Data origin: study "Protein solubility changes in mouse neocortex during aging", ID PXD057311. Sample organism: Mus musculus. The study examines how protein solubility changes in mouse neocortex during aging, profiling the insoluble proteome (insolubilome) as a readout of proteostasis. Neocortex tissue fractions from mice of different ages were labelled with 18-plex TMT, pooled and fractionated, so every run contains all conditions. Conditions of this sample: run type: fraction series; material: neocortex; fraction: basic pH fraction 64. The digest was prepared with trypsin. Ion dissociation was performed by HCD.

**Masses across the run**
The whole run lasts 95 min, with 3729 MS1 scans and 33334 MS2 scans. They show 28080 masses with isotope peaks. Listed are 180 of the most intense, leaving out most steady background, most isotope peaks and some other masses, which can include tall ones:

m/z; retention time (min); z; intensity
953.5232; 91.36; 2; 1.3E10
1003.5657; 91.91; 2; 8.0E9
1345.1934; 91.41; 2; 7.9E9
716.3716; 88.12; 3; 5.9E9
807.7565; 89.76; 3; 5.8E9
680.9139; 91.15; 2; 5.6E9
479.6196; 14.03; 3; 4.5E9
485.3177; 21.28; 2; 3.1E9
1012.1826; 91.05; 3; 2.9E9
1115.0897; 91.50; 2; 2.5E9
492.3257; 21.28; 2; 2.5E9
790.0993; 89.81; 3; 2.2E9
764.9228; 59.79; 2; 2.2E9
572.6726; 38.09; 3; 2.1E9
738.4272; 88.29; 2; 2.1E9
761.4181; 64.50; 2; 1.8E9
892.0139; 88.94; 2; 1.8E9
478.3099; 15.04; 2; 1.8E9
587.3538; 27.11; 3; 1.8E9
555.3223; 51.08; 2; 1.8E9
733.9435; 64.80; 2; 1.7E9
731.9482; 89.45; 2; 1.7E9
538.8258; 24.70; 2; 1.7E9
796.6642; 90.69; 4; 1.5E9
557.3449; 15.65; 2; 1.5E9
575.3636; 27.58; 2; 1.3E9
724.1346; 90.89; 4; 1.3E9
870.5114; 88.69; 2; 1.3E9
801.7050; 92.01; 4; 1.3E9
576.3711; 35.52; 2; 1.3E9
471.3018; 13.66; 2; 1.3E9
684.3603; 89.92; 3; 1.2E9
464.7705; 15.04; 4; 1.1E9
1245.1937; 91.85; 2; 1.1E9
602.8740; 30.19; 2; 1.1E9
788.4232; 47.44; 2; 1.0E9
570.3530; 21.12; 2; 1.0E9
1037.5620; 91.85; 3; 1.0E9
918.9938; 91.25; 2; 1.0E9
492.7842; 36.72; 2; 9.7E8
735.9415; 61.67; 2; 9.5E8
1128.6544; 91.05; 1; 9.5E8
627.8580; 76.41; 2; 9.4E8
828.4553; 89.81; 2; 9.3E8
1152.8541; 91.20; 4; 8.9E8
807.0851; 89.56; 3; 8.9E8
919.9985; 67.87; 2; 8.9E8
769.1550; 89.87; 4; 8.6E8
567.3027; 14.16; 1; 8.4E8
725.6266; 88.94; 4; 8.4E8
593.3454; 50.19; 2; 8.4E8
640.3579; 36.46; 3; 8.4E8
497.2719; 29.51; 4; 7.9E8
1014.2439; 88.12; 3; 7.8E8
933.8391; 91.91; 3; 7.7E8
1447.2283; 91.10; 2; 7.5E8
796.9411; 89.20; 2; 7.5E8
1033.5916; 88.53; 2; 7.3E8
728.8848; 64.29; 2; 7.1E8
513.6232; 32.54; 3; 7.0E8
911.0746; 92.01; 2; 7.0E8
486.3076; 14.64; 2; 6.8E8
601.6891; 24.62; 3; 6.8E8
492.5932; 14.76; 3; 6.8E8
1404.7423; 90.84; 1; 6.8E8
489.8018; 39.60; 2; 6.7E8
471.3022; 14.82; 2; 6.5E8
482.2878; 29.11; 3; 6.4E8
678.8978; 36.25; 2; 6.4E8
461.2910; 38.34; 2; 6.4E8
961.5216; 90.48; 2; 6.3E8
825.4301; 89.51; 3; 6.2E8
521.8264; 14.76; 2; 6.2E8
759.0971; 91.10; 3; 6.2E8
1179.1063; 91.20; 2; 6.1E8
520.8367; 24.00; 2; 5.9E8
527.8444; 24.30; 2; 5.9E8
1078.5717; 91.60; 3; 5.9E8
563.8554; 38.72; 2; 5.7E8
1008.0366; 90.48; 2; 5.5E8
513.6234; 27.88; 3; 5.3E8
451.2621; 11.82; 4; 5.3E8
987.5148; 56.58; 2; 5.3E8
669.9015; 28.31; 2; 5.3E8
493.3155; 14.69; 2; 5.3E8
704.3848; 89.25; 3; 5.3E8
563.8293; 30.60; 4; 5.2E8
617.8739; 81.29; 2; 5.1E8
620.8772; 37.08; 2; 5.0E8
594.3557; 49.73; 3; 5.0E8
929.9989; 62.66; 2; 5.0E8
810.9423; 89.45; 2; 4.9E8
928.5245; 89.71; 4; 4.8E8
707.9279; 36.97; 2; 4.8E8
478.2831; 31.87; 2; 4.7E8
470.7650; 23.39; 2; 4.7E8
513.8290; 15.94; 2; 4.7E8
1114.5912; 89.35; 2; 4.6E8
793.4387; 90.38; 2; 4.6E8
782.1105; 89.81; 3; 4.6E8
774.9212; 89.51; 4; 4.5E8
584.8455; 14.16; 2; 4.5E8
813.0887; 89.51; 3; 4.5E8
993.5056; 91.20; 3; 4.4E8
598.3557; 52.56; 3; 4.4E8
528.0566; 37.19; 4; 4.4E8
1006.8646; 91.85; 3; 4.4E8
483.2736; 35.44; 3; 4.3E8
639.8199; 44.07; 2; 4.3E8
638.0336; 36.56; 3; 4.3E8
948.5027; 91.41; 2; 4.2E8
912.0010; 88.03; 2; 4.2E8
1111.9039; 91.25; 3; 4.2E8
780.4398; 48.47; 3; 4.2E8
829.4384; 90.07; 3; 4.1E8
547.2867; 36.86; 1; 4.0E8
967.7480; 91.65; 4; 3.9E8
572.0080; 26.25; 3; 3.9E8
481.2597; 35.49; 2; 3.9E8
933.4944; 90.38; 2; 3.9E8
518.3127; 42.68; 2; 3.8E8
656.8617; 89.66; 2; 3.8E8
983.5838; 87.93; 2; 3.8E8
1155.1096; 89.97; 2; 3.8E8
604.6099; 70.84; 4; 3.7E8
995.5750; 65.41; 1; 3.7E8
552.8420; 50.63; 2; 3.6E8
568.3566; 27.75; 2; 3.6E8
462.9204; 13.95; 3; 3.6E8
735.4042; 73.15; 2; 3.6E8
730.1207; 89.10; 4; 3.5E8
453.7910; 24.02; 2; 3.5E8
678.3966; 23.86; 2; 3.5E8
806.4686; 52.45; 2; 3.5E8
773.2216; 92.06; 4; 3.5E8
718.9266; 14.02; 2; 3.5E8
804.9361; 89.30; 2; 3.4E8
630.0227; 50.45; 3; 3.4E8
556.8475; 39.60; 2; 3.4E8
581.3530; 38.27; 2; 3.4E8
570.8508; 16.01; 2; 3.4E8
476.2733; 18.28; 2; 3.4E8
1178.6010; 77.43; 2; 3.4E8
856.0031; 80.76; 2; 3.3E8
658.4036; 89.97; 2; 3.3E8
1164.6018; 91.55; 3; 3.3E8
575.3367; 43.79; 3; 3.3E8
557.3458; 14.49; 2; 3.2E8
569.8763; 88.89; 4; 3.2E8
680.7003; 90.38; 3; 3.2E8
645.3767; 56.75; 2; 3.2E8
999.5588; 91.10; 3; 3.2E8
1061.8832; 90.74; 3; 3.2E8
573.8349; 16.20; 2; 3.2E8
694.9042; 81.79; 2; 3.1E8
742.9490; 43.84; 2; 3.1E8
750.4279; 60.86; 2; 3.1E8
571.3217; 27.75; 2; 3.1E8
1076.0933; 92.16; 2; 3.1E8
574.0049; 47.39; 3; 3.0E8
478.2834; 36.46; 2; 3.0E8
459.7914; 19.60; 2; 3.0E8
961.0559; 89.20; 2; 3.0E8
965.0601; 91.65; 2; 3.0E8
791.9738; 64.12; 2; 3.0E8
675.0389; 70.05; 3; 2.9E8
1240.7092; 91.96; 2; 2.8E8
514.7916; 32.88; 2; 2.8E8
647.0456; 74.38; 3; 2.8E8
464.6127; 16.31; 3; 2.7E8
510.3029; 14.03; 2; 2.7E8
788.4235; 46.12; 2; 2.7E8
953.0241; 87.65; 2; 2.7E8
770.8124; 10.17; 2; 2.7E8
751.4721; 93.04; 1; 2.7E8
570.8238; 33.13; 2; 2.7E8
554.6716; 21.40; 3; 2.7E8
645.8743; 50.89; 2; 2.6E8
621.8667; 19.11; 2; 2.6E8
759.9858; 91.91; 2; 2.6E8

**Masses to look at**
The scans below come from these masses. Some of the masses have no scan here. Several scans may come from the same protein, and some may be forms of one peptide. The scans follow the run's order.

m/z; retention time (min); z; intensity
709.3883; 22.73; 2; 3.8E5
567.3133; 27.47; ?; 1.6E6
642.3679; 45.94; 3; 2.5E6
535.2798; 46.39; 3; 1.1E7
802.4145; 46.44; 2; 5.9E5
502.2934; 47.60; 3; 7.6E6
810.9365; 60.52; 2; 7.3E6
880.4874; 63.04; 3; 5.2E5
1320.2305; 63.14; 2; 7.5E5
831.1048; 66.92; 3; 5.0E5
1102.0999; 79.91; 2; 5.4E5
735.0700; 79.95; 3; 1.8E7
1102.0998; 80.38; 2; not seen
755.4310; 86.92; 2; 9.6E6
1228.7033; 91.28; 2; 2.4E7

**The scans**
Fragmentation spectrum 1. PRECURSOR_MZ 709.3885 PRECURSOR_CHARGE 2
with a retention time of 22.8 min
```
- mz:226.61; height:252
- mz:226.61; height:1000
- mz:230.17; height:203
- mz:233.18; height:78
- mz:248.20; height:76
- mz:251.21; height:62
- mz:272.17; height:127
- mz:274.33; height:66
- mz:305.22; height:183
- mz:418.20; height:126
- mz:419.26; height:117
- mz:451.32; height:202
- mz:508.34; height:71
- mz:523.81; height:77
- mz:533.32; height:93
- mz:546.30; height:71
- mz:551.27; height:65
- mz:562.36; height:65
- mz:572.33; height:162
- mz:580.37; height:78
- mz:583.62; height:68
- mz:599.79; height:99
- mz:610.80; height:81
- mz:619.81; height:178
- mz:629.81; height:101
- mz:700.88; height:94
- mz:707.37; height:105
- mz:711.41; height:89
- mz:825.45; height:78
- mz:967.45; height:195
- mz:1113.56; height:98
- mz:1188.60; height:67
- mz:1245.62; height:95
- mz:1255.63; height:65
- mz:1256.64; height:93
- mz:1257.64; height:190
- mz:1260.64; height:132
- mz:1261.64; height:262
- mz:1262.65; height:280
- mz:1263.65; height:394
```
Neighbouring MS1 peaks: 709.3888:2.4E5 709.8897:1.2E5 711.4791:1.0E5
Peptide: (tmtpro)-NSSNMEK(tmtpro) (0.99)
From: Coiled-coil domain containing 85A (Ccdc85a, E0CX32)
Fragment annotation: y1 = 451.32, b6 = 967.45, whole tag = 305.22, b1 = 419.26, b4 = 707.37, precursor-NH3++ = 700.88, y3 = 711.41, y2 = 580.37, y4 = 825.45, y2-H2O = 562.36

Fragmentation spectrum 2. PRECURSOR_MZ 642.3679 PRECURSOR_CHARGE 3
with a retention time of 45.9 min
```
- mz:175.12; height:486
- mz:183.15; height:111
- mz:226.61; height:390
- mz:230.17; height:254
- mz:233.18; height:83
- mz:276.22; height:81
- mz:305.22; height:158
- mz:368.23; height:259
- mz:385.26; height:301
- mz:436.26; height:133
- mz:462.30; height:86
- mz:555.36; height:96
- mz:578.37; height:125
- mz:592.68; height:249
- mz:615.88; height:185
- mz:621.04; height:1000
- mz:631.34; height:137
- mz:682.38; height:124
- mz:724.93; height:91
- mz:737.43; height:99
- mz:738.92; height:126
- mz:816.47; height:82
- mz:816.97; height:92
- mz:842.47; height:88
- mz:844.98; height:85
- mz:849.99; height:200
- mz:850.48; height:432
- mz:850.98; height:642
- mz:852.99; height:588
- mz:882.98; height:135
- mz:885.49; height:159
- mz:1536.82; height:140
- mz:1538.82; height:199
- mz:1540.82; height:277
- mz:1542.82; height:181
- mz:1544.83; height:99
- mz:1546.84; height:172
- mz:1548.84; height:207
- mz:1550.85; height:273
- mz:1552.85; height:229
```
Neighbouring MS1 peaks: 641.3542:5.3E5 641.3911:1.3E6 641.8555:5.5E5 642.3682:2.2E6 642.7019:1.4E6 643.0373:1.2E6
Peptide: (tmtpro)-M(ox)QDEK(tmtpro)NGIPIR (0.99)
From: Regulator of G-protein signaling 7 (Rgs7, O54829)
Fragment annotation: precursor-CH4SO+++ = 621.04, y1 = 175.12, y3 = 385.26, y3-NH3 = 368.23, y8++ = 615.88, whole tag = 305.22, b3-CH4SO = 631.34, y10++ = 737.43, y5 = 555.36

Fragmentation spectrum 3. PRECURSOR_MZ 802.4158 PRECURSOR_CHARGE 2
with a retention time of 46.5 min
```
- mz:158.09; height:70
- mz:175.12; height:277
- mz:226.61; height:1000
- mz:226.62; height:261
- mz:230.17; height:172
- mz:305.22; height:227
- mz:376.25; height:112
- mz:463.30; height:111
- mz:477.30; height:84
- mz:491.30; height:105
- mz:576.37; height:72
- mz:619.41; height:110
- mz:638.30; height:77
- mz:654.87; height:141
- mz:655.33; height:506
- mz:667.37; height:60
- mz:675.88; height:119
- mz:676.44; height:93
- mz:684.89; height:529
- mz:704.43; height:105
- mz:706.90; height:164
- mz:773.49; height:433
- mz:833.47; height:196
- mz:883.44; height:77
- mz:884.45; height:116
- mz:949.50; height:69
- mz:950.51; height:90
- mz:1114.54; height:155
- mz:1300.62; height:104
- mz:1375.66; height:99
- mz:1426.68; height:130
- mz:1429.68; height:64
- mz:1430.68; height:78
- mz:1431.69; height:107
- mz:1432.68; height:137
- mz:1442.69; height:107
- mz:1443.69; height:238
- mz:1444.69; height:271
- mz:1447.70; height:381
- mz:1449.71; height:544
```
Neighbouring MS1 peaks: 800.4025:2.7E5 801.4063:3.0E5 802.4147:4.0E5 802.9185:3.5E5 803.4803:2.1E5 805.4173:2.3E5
Peptide: (tmtpro)-WTELDTNQHR (0.90)
From: Striatin-interacting protein 1 (Strip1, Q8C079)
Fragment annotation: y5 = 655.33, y1 = 175.12, whole tag = 305.22, a1 = 463.30, b1 = 491.30, y5-NH3 = 638.30, y7 = 883.44, y1-NH3 = 158.09, b5 = 949.50

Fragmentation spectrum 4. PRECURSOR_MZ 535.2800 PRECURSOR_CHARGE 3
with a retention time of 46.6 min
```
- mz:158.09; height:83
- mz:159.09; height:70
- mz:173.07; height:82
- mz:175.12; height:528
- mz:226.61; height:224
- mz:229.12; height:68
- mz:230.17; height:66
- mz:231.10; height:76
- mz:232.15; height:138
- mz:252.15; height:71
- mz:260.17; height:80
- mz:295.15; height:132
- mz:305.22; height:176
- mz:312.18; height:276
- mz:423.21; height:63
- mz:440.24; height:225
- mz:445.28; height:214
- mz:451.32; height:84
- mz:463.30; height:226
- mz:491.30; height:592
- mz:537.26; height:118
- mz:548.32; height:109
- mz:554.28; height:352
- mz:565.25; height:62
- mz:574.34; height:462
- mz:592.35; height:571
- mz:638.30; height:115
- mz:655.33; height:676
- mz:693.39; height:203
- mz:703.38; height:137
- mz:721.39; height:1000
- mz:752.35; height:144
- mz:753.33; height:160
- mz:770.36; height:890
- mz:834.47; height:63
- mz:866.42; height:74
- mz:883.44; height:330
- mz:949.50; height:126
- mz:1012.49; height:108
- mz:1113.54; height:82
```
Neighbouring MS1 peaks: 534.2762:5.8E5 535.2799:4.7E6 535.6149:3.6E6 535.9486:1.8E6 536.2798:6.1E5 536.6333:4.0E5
Same neutral mass as scan 3, at another charge and at about the same time. Shared peaks include scan 3's b1, b5, y1, y5 and y7.
Peptide: (tmtpro)-WTELDTNQHR (0.99)
From: Striatin-interacting protein 1 (Strip1, Q8C079)
Fragment annotation: b3 = 721.39, y6 = 770.36, y5 = 655.33, b1 = 491.30, b2 = 592.35, y1 = 175.12, b2-H2O = 574.34, y4 = 554.28, y7 = 883.44, y2 = 312.18, a1 = 463.30, y3 = 440.24, a3 = 693.39, whole tag = 305.22, y6-NH3 = 753.33, y6-H2O = 752.35, b3-H2O = 703.38, y2-NH3 = 295.15, b5 = 949.50, y4-NH3 = 537.26, y5-NH3 = 638.30, y8 = 1012.49, y1-NH3 = 158.09, y9 = 1113.54, internal TE = 231.10, y7-NH3 = 866.42, immonium W = 159.09, internal LD = 229.12, y3-NH3 = 423.21, b4 = 834.47

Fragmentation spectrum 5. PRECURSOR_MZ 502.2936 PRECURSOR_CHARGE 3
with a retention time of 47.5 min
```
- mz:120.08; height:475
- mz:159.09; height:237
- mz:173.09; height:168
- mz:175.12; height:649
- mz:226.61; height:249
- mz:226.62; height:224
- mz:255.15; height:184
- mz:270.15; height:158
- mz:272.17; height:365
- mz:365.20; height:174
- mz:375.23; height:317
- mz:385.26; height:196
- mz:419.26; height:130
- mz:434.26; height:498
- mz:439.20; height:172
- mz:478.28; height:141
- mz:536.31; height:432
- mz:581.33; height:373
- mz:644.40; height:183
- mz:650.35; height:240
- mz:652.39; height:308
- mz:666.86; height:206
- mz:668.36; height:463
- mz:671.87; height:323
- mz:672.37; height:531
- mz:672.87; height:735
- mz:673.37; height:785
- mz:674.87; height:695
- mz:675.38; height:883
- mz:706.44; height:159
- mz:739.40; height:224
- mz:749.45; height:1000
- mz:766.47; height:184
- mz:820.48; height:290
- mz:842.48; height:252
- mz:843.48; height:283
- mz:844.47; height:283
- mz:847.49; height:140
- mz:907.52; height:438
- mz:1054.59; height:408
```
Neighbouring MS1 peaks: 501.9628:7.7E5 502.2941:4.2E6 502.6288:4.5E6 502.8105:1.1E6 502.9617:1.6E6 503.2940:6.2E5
Peptide: (tmtpro)-EFSAPQRLPR (0.99)
From: Protocadherin gamma-C5 (Pcdhgc5, Q91XW9)
Fragment annotation: y6-NH3 = 749.45, y1 = 175.12, b1 = 434.26, immonium F = 120.08, b3 = 668.36, y8-NH3 = 907.52, y9++ = 536.31, y9-NH3 = 1054.59, b2 = 581.33, y2 = 272.17, y6-NH3++ = 375.23, y5-NH3 = 652.39, y7-NH3 = 820.48, b3-H2O = 650.35, b4 = 739.40, y3 = 385.26, y2-NH3 = 255.15, y6 = 766.47, y7++ = 419.26

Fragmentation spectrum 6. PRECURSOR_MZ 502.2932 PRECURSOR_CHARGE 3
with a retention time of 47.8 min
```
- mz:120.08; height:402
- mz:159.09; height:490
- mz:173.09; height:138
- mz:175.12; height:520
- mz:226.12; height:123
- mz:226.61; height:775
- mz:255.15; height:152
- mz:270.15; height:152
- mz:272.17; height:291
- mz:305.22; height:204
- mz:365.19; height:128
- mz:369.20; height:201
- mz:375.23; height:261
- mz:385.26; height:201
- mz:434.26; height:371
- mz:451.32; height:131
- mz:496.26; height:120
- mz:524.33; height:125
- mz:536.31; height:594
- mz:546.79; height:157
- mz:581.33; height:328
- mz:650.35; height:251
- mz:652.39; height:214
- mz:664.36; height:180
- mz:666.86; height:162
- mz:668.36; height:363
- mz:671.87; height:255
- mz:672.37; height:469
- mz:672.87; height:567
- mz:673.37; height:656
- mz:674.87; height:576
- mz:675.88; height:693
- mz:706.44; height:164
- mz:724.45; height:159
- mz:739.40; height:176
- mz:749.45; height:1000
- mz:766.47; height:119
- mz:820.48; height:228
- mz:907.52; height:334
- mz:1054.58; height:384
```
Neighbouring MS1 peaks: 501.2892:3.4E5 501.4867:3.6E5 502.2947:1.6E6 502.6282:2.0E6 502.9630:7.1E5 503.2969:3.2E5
Same precursor as scan 5 and at about the same time. The peaks in common include that scan's b2, b3, b4, y1, y2, y3, y6 and y9++.
Peptide: (tmtpro)-EFSAPQRLPR (0.99)
From: Protocadherin gamma-C5 (Pcdhgc5, Q91XW9)
Fragment annotation: y6-NH3 = 749.45, y9++ = 536.31, y1 = 175.12, immonium F = 120.08, y9-NH3 = 1054.58, b1 = 434.26, b3 = 668.36, y8-NH3 = 907.52, b2 = 581.33, y2 = 272.17, y6-NH3++ = 375.23, b3-H2O = 650.35, y7-NH3 = 820.48, y5-NH3 = 652.39, whole tag = 305.22, y3 = 385.26, b4 = 739.40, y2-NH3 = 255.15, y4-NH3 = 524.33, internal PQ = 226.12, y6 = 766.47

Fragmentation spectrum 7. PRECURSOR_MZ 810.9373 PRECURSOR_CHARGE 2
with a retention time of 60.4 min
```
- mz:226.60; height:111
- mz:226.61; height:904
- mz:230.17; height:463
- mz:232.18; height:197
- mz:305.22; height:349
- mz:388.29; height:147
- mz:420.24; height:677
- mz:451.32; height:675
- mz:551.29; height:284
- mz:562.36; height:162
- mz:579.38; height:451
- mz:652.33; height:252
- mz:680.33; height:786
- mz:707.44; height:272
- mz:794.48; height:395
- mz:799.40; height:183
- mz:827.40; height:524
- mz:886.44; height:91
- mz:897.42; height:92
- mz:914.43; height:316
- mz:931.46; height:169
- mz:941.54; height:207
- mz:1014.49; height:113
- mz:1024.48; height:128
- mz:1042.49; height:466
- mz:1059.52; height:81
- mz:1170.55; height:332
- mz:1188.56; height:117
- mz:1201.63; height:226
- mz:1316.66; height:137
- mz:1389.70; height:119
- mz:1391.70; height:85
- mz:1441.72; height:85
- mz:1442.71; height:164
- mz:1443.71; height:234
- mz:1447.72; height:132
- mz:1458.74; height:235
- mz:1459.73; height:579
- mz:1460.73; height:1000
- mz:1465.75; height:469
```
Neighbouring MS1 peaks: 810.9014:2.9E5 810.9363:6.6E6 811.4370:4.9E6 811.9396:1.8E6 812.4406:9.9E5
Peptide: (tmtpro)-DMEFSQQK(tmtpro) (0.99)
From: SURP and G-patch domain-containing protein 2 (Sugp2, Q8CH09)
Fragment annotation: b3 = 680.33, b1 = 420.24, y1 = 451.32, b4 = 827.40, b6 = 1042.49, y2 = 579.38, y4 = 794.48, whole tag = 305.22, b7 = 1170.55, b5 = 914.43, b2 = 551.29, y3 = 707.44, a3 = 652.33, y7 = 1201.63, y5 = 941.54, a4 = 799.40, y2-NH3 = 562.36, b6-H2O = 1024.48, a6 = 1014.49, a5 = 886.44

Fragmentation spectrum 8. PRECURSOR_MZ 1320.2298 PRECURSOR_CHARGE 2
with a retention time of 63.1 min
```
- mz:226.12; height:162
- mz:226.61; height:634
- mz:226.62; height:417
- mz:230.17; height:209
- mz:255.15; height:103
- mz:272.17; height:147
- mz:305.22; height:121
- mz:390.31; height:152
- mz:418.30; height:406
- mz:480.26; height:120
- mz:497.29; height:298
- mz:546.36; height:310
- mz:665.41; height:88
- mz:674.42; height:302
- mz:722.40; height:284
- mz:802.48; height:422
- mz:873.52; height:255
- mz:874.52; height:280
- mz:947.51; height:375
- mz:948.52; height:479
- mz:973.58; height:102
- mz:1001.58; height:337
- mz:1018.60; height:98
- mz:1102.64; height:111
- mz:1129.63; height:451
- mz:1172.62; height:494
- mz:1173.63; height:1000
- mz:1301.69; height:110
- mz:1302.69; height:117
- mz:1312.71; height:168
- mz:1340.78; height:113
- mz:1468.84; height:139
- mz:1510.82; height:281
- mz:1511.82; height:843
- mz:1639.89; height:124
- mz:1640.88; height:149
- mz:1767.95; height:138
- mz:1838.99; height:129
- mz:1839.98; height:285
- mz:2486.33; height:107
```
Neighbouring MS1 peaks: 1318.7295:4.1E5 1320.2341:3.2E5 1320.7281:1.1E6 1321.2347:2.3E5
Peptide: (tmtpro)-LQQQAQQPLQPQPQPQPQPR (0.99)
From: Integrator complex subunit 7 (Ints7, A0A0R4J0E4)
Fragment annotation: y10 = 1172.62, b7 = 1129.63, b4 = 802.48, b1 = 418.30, y8 = 947.51, b6 = 1001.58, b2 = 546.36, b3 = 674.42, y4 = 497.29, y6 = 722.40, y13 = 1510.82, b5 M+1 = 874.52, b5 = 873.52, internal QP = 226.12, a1 = 390.31, y2 = 272.17, whole tag = 305.22, y4-NH3 = 480.26, y2-NH3 = 255.15, a6 = 973.58

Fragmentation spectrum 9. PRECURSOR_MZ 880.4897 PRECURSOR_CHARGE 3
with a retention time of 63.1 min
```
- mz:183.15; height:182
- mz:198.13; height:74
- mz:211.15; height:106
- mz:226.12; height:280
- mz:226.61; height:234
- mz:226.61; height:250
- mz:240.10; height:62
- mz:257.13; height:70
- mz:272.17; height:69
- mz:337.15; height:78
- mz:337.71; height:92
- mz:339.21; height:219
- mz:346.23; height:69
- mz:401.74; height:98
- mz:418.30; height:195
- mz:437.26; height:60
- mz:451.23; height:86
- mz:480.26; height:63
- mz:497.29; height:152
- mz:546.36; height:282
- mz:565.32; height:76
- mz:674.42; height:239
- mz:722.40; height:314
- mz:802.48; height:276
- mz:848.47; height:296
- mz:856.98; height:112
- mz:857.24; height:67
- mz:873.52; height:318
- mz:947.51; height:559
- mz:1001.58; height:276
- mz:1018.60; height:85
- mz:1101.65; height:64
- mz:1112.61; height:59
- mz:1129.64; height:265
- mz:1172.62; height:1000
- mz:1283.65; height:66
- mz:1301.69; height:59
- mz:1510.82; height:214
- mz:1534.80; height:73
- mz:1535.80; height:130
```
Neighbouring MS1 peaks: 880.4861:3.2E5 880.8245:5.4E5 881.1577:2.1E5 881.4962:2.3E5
The same neutral mass as scan 8, in a different charge state and at about the same time. Recurring here: scan 8's b6, b7, y2, y4, y6, y8, y10 and y13.
Peptide: (tmtpro)-LQQQAQQPLQPQPQPQPQPR (0.99)
From: Integrator complex subunit 7 (Ints7, A0A0R4J0E4)
Fragment annotation: y10 = 1172.62, y8 = 947.51, b5 = 873.52, y6 = 722.40, b2 = 546.36, internal QP = 226.12, b6 = 1001.58, b4 = 802.48, b7 = 1129.64, b3 = 674.42, internal QPL = 339.21, y13 = 1510.82, b1 = 418.30, internal PL-CO = 183.15, y4 = 497.29, internal PL = 211.15, internal QPQP = 451.23, internal QP-CO = 198.13, internal QQ = 257.13, y2 = 272.17, y11-NH3 = 1283.65, a7 = 1101.65, y4-NH3 = 480.26, b7-NH3 = 1112.61

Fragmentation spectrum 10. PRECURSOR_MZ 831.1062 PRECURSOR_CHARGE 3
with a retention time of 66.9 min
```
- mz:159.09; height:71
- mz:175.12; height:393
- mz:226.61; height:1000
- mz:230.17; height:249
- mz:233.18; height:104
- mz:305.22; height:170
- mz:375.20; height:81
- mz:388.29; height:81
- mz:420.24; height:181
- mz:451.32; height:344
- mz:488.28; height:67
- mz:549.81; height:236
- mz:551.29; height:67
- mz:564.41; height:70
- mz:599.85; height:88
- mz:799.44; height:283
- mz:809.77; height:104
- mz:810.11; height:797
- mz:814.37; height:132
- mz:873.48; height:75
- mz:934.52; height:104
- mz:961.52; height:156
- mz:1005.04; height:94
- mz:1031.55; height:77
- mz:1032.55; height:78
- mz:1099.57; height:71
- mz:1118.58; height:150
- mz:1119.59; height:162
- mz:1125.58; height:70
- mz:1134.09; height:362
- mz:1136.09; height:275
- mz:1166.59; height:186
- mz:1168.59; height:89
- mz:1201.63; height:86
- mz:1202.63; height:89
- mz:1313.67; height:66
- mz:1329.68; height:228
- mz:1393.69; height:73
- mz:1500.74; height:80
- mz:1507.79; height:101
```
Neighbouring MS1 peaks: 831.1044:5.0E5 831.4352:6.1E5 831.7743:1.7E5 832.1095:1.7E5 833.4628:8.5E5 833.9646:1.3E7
Peptide: (tmtpro)-DMK(tmtpro)DQM(ox)SASSVQALAER (0.99)
From: Syntaxin-6 (Stx6, Q9JKK1)
Fragment annotation: y1 = 175.12, b4++ = 549.81, y13-CH4SO = 1329.68, b1 = 420.24, whole tag = 305.22, y11 M+1 = 1119.59, y11 = 1118.58, precursor-CH4SO+++ = 809.77, y12-CH4SO M+1 = 1202.63, y12-CH4SO = 1201.63, y3 = 375.20, y10 M+1 = 1032.55, y10 = 1031.55, y8 = 873.48, y13 = 1393.69, b2 = 551.29, y4 = 488.28

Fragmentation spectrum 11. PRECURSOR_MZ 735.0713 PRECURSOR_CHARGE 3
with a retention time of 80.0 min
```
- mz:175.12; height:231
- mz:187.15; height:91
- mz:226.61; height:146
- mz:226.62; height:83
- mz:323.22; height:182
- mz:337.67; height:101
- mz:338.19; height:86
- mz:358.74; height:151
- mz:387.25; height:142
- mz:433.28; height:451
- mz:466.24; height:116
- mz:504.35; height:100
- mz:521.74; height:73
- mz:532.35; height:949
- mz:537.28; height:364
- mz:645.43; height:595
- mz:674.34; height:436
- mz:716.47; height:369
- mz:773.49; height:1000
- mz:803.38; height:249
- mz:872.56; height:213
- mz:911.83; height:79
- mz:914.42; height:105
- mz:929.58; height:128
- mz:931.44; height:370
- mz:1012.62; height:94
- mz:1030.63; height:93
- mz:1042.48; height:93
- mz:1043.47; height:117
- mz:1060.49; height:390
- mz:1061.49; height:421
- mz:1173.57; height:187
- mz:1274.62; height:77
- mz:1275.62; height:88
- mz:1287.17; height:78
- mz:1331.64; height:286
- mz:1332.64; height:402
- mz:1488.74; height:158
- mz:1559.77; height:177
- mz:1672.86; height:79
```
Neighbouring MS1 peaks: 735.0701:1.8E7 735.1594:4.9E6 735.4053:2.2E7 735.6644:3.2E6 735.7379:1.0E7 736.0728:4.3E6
Peptide: (tmtpro)-QVIAGVGTLEQEHAQYR (0.99)
From: Ras GTPase-activating protein 3 (Rasa3, Q60790)
Fragment annotation: b5 = 773.49, b2 = 532.35, b3 = 645.43, b1 = 433.28, y5 = 674.34, y8 M+1 = 1061.49, y11 M+1 = 1332.64, y8 = 1060.49, y7 = 931.44, b4 = 716.47, y4 = 537.28, y11 = 1331.64, y6 = 803.38, y1 = 175.12, b6 = 872.56, y9 = 1173.57, b7 = 929.58, y8-H2O M+1 = 1043.47, y3 = 466.24, y7-NH3 = 914.42, y5++ = 337.67, a2 = 504.35, b8-H2O = 1012.62, b8 = 1030.63, y8-H2O = 1042.48, y10 M+1 = 1275.62, y2 = 338.19, y10 = 1274.62, y8-H2O++ = 521.74

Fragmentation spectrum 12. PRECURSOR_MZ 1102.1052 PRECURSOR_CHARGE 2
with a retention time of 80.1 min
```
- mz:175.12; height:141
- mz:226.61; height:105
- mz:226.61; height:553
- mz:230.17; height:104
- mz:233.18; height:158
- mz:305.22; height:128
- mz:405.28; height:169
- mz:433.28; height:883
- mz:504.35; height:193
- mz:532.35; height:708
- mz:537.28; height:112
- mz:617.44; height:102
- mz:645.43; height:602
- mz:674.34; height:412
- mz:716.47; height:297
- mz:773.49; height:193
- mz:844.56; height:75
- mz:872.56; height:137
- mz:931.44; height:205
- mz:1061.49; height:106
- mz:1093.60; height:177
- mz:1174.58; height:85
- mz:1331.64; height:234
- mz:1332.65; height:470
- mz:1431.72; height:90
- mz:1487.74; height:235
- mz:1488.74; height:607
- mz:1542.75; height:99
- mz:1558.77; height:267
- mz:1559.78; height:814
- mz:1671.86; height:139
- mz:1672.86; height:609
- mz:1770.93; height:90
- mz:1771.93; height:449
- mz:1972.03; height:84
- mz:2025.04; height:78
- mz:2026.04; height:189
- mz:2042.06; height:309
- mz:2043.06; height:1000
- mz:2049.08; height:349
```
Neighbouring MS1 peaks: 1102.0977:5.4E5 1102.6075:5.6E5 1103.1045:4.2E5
Same neutral mass as scan 11, in a different charge state and at about the same time. Recurring here: that scan's b4, b5, b6, y1, y4, y5, y7 and y11.
Peptide: (tmtpro)-QVIAGVGTLEQEHAQYR (0.99)
From: Ras GTPase-activating protein 3 (Rasa3, Q60790)
Fragment annotation: b1 = 433.28, b2 = 532.35, b3 = 645.43, y5 = 674.34, b4 = 716.47, y14 = 1558.77, y13 = 1487.74, y11 = 1331.64, y7 = 931.44, a2 = 504.35, b5 = 773.49, a1 = 405.28, y1 = 175.12, y15 = 1671.86, b6 = 872.56, whole tag = 305.22, y4 = 537.28, a3 = 617.44, y16 = 1770.93, a6 = 844.56

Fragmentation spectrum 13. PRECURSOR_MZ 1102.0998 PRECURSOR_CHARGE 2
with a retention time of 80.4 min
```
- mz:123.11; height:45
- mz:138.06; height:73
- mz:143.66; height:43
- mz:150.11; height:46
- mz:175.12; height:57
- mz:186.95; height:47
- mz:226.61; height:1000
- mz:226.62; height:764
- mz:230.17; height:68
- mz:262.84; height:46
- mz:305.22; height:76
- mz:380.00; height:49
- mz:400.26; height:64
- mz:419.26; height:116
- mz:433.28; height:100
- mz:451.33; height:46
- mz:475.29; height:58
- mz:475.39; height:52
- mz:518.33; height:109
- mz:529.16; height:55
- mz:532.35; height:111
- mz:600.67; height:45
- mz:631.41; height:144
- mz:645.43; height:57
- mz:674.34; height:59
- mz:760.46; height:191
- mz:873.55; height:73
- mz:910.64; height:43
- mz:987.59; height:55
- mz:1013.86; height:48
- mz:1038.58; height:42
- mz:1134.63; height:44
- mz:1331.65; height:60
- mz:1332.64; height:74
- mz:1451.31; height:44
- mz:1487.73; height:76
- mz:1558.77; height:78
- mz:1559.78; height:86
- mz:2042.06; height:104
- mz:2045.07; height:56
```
The same neutral mass as scan 11, in a different charge state and at about the same time. The peaks in common include scan 11's b1, b2, b3, y1, y5 and y11.
Peptide: (tmtpro)-QVIAGVGTLEQEHAQYR (0.90)
From: Ras GTPase-activating protein 3 (Rasa3, Q60790)
Fragment annotation: b2 = 532.35, b1 = 433.28, y14 M+1 = 1559.78, y14 = 1558.77, whole tag = 305.22, y13 = 1487.73, y11 = 1331.65, y5 = 674.34, b3 = 645.43, y1 = 175.12

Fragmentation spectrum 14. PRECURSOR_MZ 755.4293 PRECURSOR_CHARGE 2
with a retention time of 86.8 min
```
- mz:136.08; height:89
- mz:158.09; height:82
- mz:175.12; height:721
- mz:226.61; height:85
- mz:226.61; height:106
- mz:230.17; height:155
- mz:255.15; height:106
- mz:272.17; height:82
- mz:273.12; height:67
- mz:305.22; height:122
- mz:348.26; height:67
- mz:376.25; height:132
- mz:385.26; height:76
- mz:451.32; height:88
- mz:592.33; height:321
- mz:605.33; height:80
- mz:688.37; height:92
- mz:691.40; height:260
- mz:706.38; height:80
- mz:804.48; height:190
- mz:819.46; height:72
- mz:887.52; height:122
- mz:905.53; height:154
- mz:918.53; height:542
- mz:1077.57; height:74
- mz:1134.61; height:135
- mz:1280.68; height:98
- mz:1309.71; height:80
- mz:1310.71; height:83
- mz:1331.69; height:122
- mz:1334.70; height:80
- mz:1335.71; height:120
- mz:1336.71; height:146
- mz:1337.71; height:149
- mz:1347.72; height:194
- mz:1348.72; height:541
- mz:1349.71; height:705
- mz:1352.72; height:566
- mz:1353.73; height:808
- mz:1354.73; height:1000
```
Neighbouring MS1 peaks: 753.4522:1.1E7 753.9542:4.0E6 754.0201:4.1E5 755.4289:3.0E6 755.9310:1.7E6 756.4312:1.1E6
Peptide: (tmtpro)-ATDVLTITTDR (0.99)
From: Small ribosomal subunit protein mS35 (Mrps35, Q8BJZ4)
Fragment annotation: y1 = 175.12, y8 = 918.53, b3 = 592.33, b4 = 691.40, b5 = 804.48, b6 = 905.53, y10 = 1134.61, b1 = 376.25, b6-H2O = 887.52, whole tag = 305.22, y6-H2O = 688.37, y1-NH3 = 158.09, y6 = 706.38, y5 = 605.33, y7 = 819.46, y2-NH3 = 273.12, a1 = 348.26

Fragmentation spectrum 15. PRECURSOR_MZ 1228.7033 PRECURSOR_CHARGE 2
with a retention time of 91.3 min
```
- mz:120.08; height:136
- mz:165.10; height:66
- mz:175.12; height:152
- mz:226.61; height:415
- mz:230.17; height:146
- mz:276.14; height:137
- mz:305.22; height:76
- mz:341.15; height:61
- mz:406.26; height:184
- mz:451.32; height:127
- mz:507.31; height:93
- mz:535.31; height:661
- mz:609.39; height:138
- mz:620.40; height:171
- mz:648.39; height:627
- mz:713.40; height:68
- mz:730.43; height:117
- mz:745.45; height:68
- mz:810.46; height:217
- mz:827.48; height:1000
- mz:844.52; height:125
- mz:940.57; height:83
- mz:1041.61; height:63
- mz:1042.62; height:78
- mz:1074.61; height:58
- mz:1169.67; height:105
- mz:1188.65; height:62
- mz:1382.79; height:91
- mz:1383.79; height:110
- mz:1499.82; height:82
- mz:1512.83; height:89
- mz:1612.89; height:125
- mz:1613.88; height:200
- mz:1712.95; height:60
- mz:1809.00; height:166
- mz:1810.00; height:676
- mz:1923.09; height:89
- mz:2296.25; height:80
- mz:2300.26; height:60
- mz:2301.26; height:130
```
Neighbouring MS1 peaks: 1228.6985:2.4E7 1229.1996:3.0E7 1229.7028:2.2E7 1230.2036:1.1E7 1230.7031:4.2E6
Peptide: (tmtpro)-TELPVTENVQTIPPPYVVR (0.99)
From: BRISC and BRCA1-A complex member 1 (Babam1, Q3UI43)
Fragment annotation: y7 = 827.48, b2 = 535.31, b3 = 648.39, y7-NH3 = 810.46, y14 M+1 = 1613.88, b1 = 406.26, a3 = 620.40, y16 = 1809.00, y1 = 175.12, y14 = 1612.89, b5 = 844.52, y6 = 730.43, y12 M+1 = 1383.79, y10 = 1169.67, a2 = 507.31, y12 = 1382.79, y8 = 940.57, y9 M+1 = 1042.62, whole tag = 305.22, b4 = 745.45, y6-NH3 = 713.40, y9 = 1041.61, b8 = 1188.65, b7 = 1074.61

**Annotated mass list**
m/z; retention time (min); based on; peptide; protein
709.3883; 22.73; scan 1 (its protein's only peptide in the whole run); (tmtpro)-NSSNMEK(tmtpro); Ccdc85a (rests on one peptide)
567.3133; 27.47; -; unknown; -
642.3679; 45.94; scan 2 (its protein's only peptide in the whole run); (tmtpro)-M(ox)QDEK(tmtpro)NGIPIR; Rgs7 (rests on one peptide)
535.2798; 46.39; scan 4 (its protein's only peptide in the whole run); (tmtpro)-WTELDTNQHR; Strip1 (rests on one peptide)
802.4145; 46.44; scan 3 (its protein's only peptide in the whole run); (tmtpro)-WTELDTNQHR; Strip1 (rests on one peptide)
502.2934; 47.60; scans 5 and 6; (tmtpro)-EFSAPQRLPR; Pcdhgc5
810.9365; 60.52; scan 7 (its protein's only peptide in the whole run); (tmtpro)-DMEFSQQK(tmtpro); Sugp2 (rests on one peptide)
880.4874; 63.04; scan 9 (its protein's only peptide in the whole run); (tmtpro)-LQQQAQQPLQPQPQPQPQPR; Ints7 (rests on one peptide)
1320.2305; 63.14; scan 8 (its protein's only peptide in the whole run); (tmtpro)-LQQQAQQPLQPQPQPQPQPR; Ints7 (rests on one peptide)
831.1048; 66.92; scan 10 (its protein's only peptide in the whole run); (tmtpro)-DMK(tmtpro)DQM(ox)SASSVQALAER; Stx6 (rests on one peptide)
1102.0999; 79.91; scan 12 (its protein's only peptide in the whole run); (tmtpro)-QVIAGVGTLEQEHAQYR; Rasa3 (rests on one peptide)
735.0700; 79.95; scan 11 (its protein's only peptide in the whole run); (tmtpro)-QVIAGVGTLEQEHAQYR; Rasa3 (rests on one peptide)
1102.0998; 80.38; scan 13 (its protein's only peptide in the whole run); (tmtpro)-QVIAGVGTLEQEHAQYR; Rasa3 (rests on one peptide)
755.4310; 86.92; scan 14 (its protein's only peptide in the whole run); (tmtpro)-ATDVLTITTDR; Mrps35 (rests on one peptide)
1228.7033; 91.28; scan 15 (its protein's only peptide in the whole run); (tmtpro)-TELPVTENVQTIPPPYVVR; Babam1 (rests on one peptide)